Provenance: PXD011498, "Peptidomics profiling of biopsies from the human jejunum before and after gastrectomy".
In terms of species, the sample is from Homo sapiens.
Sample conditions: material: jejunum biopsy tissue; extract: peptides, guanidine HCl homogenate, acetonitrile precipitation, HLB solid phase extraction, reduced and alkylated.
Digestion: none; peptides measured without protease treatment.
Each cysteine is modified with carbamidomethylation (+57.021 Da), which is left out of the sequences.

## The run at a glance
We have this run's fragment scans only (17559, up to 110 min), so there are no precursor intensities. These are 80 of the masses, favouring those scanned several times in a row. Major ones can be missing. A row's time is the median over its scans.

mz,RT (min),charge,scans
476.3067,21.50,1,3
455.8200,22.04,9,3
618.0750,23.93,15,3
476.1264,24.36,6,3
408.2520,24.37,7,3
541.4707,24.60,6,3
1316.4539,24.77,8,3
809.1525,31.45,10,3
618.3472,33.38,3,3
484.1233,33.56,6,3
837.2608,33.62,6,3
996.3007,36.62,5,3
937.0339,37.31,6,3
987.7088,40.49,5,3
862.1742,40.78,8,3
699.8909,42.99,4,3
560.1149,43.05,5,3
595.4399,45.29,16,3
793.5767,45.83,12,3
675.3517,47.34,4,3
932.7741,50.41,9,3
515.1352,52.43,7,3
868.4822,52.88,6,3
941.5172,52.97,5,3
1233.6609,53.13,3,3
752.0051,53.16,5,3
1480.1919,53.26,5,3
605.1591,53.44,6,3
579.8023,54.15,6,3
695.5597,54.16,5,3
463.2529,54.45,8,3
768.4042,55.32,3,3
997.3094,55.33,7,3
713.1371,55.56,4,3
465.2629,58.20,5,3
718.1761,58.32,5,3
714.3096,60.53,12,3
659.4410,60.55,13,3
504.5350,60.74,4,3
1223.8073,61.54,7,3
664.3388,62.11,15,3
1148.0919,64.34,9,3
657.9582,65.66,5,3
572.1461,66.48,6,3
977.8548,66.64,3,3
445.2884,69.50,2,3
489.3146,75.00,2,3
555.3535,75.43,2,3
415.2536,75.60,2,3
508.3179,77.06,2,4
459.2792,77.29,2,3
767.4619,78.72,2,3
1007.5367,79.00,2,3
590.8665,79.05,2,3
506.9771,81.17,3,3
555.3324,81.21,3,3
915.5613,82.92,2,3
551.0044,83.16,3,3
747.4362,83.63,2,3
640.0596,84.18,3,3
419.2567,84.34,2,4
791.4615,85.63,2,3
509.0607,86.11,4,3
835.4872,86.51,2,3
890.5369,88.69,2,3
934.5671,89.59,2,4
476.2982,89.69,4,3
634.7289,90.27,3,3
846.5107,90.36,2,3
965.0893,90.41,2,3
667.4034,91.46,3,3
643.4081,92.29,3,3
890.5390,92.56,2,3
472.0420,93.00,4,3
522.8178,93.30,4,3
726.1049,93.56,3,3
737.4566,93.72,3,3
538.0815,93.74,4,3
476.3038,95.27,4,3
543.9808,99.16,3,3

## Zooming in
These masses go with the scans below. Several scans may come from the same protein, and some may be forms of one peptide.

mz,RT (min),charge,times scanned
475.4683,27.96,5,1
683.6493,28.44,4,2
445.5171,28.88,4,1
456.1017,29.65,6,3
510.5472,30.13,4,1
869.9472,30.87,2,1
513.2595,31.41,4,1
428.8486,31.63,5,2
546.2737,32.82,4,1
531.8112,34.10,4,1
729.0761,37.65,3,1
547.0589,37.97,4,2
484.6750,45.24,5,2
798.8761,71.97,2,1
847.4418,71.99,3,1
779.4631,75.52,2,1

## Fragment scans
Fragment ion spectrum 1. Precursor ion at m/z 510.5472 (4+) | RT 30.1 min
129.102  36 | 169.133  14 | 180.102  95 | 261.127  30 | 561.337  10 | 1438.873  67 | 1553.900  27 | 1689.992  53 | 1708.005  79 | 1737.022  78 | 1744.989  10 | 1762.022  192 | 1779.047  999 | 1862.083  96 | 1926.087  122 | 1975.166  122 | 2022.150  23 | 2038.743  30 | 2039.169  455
Matches:
#1 IM(ox)PKDIQLARRIRGERA	90%
Fragment matches: 261.127 b2, 561.337 y14^3+, 1438.873 y12, 1553.900 y13, 1762.022 y15-NH3, 1779.047 y15, 1862.083 y16-CH4SO, 1926.087 y16, 2039.169 prec

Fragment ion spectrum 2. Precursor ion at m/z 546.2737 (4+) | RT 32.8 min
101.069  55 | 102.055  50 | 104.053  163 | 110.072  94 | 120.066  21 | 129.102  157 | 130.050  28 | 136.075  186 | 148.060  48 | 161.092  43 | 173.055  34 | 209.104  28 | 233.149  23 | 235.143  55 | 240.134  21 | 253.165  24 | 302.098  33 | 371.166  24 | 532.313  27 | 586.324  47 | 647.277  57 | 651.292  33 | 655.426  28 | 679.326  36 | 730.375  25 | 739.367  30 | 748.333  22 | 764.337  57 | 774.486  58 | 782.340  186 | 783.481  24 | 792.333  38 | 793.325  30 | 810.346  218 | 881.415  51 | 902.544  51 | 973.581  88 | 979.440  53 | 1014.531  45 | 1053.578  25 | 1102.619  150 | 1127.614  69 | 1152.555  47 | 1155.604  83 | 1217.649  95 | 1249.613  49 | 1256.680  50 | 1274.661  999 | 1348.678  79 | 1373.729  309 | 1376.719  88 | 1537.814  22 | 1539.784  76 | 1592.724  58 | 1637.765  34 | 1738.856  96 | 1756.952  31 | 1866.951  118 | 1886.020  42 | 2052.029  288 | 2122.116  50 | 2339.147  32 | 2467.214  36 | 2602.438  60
Matches:
#1 TIPNGHNSSLPMVFQDLPNT	40%
#2 KMDKVDSKTDKTADGFAVPE	5%
Fragment matches, taking the likeliest candidate: 102.055 y1-H2O, 104.053 immonium M, 110.072 immonium H, 120.066 y1, 739.367 b14-H2O^2+, 1249.613 b12, 1274.661 y11, 1348.678 b13, 1738.856 b16

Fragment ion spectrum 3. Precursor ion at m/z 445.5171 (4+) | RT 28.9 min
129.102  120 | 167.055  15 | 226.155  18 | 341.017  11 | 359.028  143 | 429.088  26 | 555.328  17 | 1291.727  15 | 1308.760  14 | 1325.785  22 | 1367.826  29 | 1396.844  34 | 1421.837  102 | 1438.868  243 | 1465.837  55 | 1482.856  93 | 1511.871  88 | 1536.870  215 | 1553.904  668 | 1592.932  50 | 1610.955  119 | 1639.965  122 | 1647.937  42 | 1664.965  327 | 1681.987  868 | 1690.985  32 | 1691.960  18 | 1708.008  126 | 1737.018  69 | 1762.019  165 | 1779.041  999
Matches:
#1 PKDIQLARRIRGERA	90%
Fragment matches: 226.155 b2, 1308.760 y11-NH3, 1325.785 y11, 1421.837 y12-NH3, 1438.868 y12, 1536.870 y13-NH3, 1553.904 y13, 1664.965 y14-NH3, 1681.987 y14, 1779.041 prec

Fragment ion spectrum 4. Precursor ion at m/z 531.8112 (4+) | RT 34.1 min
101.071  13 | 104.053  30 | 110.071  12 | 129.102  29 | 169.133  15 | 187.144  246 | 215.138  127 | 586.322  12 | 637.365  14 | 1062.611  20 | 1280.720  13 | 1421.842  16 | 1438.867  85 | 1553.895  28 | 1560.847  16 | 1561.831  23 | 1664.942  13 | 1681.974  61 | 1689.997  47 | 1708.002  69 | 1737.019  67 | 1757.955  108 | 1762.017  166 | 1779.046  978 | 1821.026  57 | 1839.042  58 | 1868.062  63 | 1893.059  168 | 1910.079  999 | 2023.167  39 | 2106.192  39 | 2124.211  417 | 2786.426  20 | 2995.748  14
Relative to scan 3, this peptide measures about 345.18 Da heavier. Shared peaks include that scan's y12, y13 and y14.
Matches:
#1 TIMPKDIQLARRIRGERA	90%
Fragment matches: 101.071 immonium Q, 104.053 immonium M, 187.144 a2, 215.138 b2, 637.365 y16^3+, 1062.611 prec^2+, 1421.842 y12-NH3, 1438.867 y12, 1553.895 y13, 1681.974 y14, 1762.017 y15-NH3, 1779.046 y15, 1893.059 y16-NH3, 1910.079 y16, 2023.167 y17, 2124.211 prec

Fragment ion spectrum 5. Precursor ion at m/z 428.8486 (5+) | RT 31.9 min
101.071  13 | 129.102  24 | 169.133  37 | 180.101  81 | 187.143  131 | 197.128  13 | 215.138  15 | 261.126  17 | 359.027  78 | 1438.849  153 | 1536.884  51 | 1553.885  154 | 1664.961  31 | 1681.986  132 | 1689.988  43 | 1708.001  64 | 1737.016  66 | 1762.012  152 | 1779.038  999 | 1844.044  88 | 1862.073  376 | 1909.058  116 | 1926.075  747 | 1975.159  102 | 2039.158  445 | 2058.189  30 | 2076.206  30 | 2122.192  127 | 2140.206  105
Relative to scan 4, the neutral mass is about 15.99 Da heavier. The peaks in common include that scan's b2, y13, y14 and y15. Moved by the same mass: that scan's y16 to 1926.075, y17 to 2039.158.
Matches:
#1 TIM(ox)PKDIQLARRIRGERA	90%
Fragment matches: 101.071 immonium Q, 187.143 a2, 197.128 b2-H2O, 215.138 b2, 261.126 internal IM(ox), 1553.885 y13, 1664.961 y14-NH3, 1681.986 y14, 1762.012 y15-NH3, 1779.038 y15, 1862.073 y16-CH4SO, 1909.058 y16-NH3, 1926.075 y16, 1975.159 y17-CH4SO, 2039.158 y17, 2140.206 prec

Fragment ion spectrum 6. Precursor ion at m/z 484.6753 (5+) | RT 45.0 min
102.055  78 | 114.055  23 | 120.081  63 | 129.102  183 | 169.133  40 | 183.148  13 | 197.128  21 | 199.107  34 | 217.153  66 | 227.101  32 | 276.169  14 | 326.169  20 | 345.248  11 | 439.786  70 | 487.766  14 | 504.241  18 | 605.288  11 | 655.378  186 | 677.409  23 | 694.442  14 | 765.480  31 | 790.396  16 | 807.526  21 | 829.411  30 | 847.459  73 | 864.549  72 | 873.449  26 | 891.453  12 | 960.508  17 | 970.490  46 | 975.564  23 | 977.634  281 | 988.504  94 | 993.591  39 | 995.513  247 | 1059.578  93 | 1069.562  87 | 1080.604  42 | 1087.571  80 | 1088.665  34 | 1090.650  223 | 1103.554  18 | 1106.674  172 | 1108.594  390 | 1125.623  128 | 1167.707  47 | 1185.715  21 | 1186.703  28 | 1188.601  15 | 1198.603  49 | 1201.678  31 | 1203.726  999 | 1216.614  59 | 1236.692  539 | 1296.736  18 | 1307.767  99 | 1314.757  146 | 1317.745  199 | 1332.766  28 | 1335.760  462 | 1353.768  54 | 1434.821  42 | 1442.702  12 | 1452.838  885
Matches:
#1 (ac)-AFKDTGKTPVEPEVAIHRIRI	99%
Fragment matches: 102.055 immonium E, 114.055 b1, 120.081 immonium F, 326.169 internal PVE, 439.786 y7^2+, 504.241 b4, 605.288 b5, 694.442 y5, 807.526 y6, 873.449 b8-H2O, 891.453 b8, 960.508 a9, 970.490 b9-H2O, 977.634 y8, 988.504 b9, 1059.578 a10, 1069.562 b10-H2O, 1087.571 b10, 1088.665 y9-H2O, 1106.674 y9, 1185.715 y10-H2O, 1186.703 y10-NH3, 1198.603 b11-H2O, 1203.726 y10, 1216.614 b11, 1314.757 y11-H2O, 1332.766 y11, 1442.702 b13

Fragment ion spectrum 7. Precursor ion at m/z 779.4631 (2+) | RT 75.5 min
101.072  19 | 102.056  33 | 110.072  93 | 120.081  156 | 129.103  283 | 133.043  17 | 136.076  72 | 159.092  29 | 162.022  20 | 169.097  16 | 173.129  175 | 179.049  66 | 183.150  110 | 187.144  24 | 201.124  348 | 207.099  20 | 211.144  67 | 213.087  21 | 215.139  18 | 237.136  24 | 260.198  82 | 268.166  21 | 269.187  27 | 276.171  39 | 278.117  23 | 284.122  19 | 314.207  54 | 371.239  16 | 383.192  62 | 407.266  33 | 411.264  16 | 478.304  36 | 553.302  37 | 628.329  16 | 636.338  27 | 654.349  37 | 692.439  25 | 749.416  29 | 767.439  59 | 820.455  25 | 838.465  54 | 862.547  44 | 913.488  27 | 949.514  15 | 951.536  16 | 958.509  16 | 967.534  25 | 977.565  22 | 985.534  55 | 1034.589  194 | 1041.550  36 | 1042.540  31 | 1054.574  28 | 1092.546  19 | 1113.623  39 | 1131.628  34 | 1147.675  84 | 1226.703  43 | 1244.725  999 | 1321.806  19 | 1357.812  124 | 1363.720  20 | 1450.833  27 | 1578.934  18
Matches:
#1 SLLPLGDGLTLAFKI	99%
Fragment matches: 120.081 immonium F, 173.129 a2, 183.150 internal LP-CO, 187.144 internal LT-CO, 201.124 b2, 211.144 internal LP, 215.139 internal LT, 260.198 y2, 268.166 internal PLG, 276.171 internal FK, 314.207 b3, 383.192 internal PLGD, 407.266 y3, 411.264 b4, 478.304 y4, 553.302 internal PLGDGL, 692.439 y6, 862.547 y8, 977.565 y9, 1034.589 y10, 1147.675 y11, 1244.725 y12, 1357.812 y13

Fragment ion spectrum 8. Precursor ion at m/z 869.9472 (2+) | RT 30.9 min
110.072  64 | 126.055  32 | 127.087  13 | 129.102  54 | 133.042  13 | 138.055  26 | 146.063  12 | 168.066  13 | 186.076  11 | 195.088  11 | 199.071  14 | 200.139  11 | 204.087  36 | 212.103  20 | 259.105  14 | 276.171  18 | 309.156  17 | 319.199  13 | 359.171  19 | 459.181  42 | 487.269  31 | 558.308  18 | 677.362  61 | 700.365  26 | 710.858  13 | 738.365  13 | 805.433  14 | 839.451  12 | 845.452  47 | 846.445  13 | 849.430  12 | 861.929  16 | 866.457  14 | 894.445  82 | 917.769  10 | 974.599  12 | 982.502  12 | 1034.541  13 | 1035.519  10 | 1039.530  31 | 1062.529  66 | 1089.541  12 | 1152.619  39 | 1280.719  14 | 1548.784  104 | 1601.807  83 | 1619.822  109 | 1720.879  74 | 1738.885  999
Matches:
#1 (ac)-SSGNAKIGHPAPNFKAT	99%
Fragment matches: 110.072 immonium H, 199.071 b2-H2O, 259.105 internal SGN, 319.199 y3, 359.171 internal PNF, 459.181 b5, 487.269 internal PNFK, 558.308 internal PNFKA, 677.362 y6, 700.365 b7, 710.858 b14^2+, 805.433 y16^2+, 845.452 y8, 894.445 b9, 982.502 y9, 1034.541 a11, 1039.530 y10, 1062.529 b11, 1152.619 y11, 1280.719 y12, 1548.784 b15, 1601.807 b16-H2O, 1619.822 b16, 1738.885 prec

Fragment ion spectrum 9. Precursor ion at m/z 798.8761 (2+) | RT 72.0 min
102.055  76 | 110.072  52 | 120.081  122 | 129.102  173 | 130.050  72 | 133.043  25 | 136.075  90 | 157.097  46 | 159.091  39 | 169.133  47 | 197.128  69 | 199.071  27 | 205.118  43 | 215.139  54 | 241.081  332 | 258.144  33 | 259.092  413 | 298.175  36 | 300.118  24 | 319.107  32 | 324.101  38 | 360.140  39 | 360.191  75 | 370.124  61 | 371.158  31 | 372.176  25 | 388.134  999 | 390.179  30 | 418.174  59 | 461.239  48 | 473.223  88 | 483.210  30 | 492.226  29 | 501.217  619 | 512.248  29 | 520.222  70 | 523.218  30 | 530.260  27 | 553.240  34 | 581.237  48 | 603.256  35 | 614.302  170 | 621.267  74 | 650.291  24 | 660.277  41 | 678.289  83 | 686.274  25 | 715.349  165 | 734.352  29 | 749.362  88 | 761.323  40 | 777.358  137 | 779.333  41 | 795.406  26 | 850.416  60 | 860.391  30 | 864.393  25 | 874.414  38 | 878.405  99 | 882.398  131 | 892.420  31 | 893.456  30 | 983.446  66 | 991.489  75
Matches:
#1 (ac)-SEEIITPVYCTGVS	99%
Fragment matches: 102.055 a1, 129.102 internal GV-CO, 130.050 b1, 133.043 immonium C(cam), 136.075 immonium Y, 157.097 internal GV, 169.133 internal PV-CO, 197.128 internal PV, 205.118 y2, 215.139 internal IT, 241.081 b2-H2O, 258.144 internal TGV, 259.092 b2, 298.175 internal TPV, 319.107 internal CTG, 324.101 internal YC, 360.140 a3, 360.191 internal PVY, 370.124 b3-H2O, 372.176 internal EEI, 388.134 b3, 418.174 internal CTGV, 461.239 internal TPVY, 473.223 a4, 483.210 b4-H2O, 501.217 b4, 520.222 internal PVYC, 523.218 y5, 614.302 b5, 621.267 internal PVYCT, 678.289 internal PVYCTG, 686.274 y6, 715.349 b6, 864.393 y8-H2O, 882.398 y8, 893.456 b8-H2O, 983.446 y9

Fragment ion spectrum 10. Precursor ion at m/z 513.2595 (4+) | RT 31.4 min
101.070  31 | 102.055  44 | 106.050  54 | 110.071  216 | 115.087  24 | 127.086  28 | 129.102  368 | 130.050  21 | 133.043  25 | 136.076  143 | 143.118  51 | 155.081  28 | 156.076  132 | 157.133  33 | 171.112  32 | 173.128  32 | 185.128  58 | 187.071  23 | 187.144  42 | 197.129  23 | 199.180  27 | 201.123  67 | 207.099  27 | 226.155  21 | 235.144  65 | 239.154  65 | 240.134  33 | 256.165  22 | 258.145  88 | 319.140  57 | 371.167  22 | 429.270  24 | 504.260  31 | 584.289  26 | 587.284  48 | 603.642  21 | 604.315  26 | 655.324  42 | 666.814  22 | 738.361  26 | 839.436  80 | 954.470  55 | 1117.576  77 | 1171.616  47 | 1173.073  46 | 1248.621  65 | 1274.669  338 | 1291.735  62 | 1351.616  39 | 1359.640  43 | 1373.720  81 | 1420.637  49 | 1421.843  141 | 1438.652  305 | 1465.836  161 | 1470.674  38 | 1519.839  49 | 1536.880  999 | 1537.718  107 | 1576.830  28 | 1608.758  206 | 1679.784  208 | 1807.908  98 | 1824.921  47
Matches:
#1 SGLLAAVSSSKASNSKQDYH	90%
Fragment matches: 101.070 immonium Q, 110.071 immonium H, 136.076 immonium Y, 156.076 y1, 240.134 b3-H2O, 256.165 internal LAA, 258.145 b3, 319.140 y2, 1351.616 y12, 1420.637 y13-H2O, 1438.652 y13, 1537.718 y14, 1608.758 y15, 1679.784 y16

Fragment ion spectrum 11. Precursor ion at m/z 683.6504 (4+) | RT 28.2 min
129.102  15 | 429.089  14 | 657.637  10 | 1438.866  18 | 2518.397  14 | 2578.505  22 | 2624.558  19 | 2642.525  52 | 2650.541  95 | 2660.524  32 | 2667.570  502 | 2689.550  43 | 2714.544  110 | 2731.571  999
Matches:
#1 HAKRVTIM(ox)PKDIQLARRIRGERA	60%
Fragment matches: 1438.866 y12, 2624.558 b22-H2O, 2642.525 b22, 2731.571 prec

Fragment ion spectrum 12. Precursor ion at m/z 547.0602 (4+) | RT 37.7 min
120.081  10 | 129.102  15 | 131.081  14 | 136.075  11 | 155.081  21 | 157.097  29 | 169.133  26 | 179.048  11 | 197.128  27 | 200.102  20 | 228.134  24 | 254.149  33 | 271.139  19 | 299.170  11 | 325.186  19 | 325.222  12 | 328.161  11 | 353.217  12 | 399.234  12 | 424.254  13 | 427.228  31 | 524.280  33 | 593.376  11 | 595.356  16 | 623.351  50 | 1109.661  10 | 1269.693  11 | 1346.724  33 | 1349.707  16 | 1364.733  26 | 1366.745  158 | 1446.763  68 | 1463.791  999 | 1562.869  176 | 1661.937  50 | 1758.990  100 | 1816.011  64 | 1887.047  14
Matches:
#1 VGAAAGPVVPPCPGRIRHFKV	99%
Fragment matches: 120.081 immonium F, 129.102 a2, 155.081 internal GP, 157.097 b2, 197.128 y3^2+, 200.102 internal GAA, 228.134 b3, 254.149 internal GPV, 271.139 internal GAAA, 299.170 b4, 325.186 internal AGPV, 353.217 internal GPVV, 399.234 a6, 427.228 b6, 524.280 b7, 595.356 a8, 623.351 b8, 1109.661 y9, 1269.693 y10, 1366.745 y11, 1446.763 y12-NH3, 1463.791 y12, 1562.869 y13, 1661.937 y14, 1758.990 y15, 1816.011 y16, 1887.047 y17

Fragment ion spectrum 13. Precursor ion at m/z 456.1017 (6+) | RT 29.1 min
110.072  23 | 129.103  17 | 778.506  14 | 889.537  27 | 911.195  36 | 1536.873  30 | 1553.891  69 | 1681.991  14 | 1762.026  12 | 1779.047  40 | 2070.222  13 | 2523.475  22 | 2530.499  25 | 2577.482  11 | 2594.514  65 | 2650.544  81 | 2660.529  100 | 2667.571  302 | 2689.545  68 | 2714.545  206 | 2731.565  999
Relative to scan 5, the neutral mass is about 591.36 Da heavier. Shared peaks include that scan's y13, y14 and y15.
Matches:
#1 HAKRVTIM(ox)PKDIQLARRIRGERA	60%
Fragment matches: 110.072 immonium H, 889.537 b8-CH4SO, 911.195 prec^3+, 1536.873 y13-NH3, 1553.891 y13, 1681.991 y14, 1762.026 y15-NH3, 1779.047 y15, 2523.475 y21, 2530.499 y22-CH4SO, 2577.482 y22-NH3, 2594.514 y22, 2731.565 prec

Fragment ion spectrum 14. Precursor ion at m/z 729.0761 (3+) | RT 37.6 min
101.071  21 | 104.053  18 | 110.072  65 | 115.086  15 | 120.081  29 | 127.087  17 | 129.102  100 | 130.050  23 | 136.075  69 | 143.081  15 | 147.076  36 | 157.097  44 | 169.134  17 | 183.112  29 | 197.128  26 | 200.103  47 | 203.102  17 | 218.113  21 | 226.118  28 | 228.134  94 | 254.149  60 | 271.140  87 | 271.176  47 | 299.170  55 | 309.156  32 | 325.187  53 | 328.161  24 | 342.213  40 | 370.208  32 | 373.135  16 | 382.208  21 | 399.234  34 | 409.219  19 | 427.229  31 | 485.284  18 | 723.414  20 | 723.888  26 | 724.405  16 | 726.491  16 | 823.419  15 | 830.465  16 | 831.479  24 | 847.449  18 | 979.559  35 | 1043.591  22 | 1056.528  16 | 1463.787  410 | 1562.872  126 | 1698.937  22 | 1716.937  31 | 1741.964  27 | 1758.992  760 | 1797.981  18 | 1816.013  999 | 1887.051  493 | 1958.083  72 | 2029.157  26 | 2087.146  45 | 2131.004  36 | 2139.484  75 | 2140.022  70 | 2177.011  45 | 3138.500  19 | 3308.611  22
Same neutral mass as scan 12, in a different charge state and at about the same time. The peaks in common include that scan's b3, b4, b6, y3^2+, y13, y15, y16 and y17.
Matches:
#1 VGAAAGPVVPPCPGRIRHFKV	99%
Fragment matches: 110.072 immonium H, 115.086 internal AA-CO, 120.081 immonium F, 129.102 a2, 143.081 internal AA, 157.097 b2, 197.128 y3^2+, 200.103 internal GAA, 226.118 internal AGP, 228.134 b3, 254.149 internal GPV, 271.140 internal GAAA, 271.176 a4, 299.170 b4, 325.187 internal AGPV, 342.213 a5, 370.208 b5, 399.234 a6, 409.219 b6-H2O, 427.229 b6, 723.888 y12-NH3^2+, 831.479 y14^2+, 1562.872 y13, 1741.964 y15-NH3, 1758.992 y15, 1816.013 y16, 1887.051 y17, 1958.083 y18

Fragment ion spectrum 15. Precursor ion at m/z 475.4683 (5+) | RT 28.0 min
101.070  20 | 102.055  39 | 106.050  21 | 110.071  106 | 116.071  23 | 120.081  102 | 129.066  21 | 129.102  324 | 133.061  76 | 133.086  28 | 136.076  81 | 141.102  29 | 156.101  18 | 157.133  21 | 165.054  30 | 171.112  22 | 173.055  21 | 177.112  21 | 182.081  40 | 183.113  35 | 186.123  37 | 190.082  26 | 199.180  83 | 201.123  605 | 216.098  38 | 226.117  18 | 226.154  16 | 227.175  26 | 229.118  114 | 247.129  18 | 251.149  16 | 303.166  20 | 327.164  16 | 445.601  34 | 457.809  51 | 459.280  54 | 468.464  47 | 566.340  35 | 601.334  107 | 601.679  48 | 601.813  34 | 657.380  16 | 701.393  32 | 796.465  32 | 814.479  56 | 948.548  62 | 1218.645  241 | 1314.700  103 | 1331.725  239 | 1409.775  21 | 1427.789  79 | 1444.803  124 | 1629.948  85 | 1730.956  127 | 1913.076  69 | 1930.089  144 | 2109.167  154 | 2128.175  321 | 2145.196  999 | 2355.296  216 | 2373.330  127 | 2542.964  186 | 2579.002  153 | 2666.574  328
Matches:
#1 DLTNKATGKLIAQGRHTKHLGN	99%
Fragment matches: 101.070 immonium Q, 110.071 immonium H, 133.061 y1, 171.112 internal LG, 173.055 y2-NH3, 186.123 internal GK, 190.082 y2, 199.180 internal LI-CO, 201.123 a2, 216.098 internal TN, 227.175 internal LI, 229.118 b2, 251.149 internal HL, 303.166 y3, 1218.645 y11, 1314.700 y12-NH3, 1331.725 y12, 1427.789 y13-NH3, 1444.803 y13, 1913.076 y18-NH3, 1930.089 y18, 2128.175 y20-NH3, 2145.196 y20

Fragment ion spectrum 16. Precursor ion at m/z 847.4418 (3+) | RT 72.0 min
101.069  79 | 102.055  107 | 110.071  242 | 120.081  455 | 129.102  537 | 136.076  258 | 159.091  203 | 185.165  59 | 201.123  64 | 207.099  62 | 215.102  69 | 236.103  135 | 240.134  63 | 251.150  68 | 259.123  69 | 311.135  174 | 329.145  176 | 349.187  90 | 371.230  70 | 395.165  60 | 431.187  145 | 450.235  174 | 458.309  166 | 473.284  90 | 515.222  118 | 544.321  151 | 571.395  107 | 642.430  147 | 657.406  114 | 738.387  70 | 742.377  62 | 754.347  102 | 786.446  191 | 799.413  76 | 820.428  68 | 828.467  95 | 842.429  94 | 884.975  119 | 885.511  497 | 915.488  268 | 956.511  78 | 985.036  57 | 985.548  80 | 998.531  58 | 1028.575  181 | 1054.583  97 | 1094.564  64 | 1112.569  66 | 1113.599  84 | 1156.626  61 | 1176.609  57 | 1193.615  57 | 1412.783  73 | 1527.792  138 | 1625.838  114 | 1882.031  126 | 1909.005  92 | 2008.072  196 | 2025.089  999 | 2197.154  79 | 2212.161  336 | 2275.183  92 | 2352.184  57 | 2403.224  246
Matches:
#1 (ac)-ATNWGSLLQDKQQLEELARQAV	99%
Fragment matches: 102.055 immonium E, 159.091 immonium W, 215.102 b2, 311.135 b3-H2O, 329.145 b3, 371.230 internal GSLL, 473.284 y4, 515.222 b4, 544.321 y5, 657.406 y6, 754.347 b7-H2O, 786.446 y7, 884.975 y15^2+, 915.488 y8, 985.036 y17^2+, 1028.575 y9, 1112.569 b19^2+, 1156.626 y10, 1176.609 b20^2+, 1412.783 y12, 1527.792 y13, 1625.838 b14, 1882.031 y16, 2008.072 y18-H2O, 2212.161 y19, 2352.184 b20

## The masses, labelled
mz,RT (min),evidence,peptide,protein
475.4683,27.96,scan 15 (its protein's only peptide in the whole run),DLTNKATGKLIAQGRHTKHLGN,ACOT13 (rests on one peptide)
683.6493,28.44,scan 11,HAKRVTIM(ox)PKDIQLARRIRGERA (uncertain),"H3-3A (or a close relative), if the peptide is right"
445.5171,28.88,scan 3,PKDIQLARRIRGERA,H3-3A (or a close relative)
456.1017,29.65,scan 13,HAKRVTIM(ox)PKDIQLARRIRGERA (uncertain),"H3-3A (or a close relative), if the peptide is right"
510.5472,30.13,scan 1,IM(ox)PKDIQLARRIRGERA,H3-3A (or a close relative)
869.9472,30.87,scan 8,(ac)-SSGNAKIGHPAPNFKAT,PRDX1
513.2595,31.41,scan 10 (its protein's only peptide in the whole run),SGLLAAVSSSKASNSKQDYH,ITPRID2 (rests on one peptide)
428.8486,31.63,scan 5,TIM(ox)PKDIQLARRIRGERA,H3-3A (or a close relative)
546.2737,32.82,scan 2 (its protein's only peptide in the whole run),TIPNGHNSSLPMVFQDLPNT (only a guess),"SMC5, if the peptide is right (rests on one peptide)"
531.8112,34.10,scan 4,TIMPKDIQLARRIRGERA,H3-3A (or a close relative)
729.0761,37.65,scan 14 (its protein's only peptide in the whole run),VGAAAGPVVPPCPGRIRHFKV,AHSG (rests on one peptide)
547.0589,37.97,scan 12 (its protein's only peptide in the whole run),VGAAAGPVVPPCPGRIRHFKV,AHSG (rests on one peptide)
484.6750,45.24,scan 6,(ac)-AFKDTGKTPVEPEVAIHRIRI,RPS20
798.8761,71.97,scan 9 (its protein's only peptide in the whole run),(ac)-SEEIITPVYCTGVS,CAPN1 (rests on one peptide)
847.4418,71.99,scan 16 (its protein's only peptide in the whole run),(ac)-ATNWGSLLQDKQQLEELARQAV,GSS (rests on one peptide)
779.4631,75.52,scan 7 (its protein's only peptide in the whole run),SLLPLGDGLTLAFKI,COMTD1 (rests on one peptide)

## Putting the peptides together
- Scans 1, 3, 4 and 5: 3 peptides of Histone H3.3 (H3-3A, P84243). These scans cover residues 119-136 of its 136 residues. Each could also come from a close relative. Scans 11 and 13 may belong here too.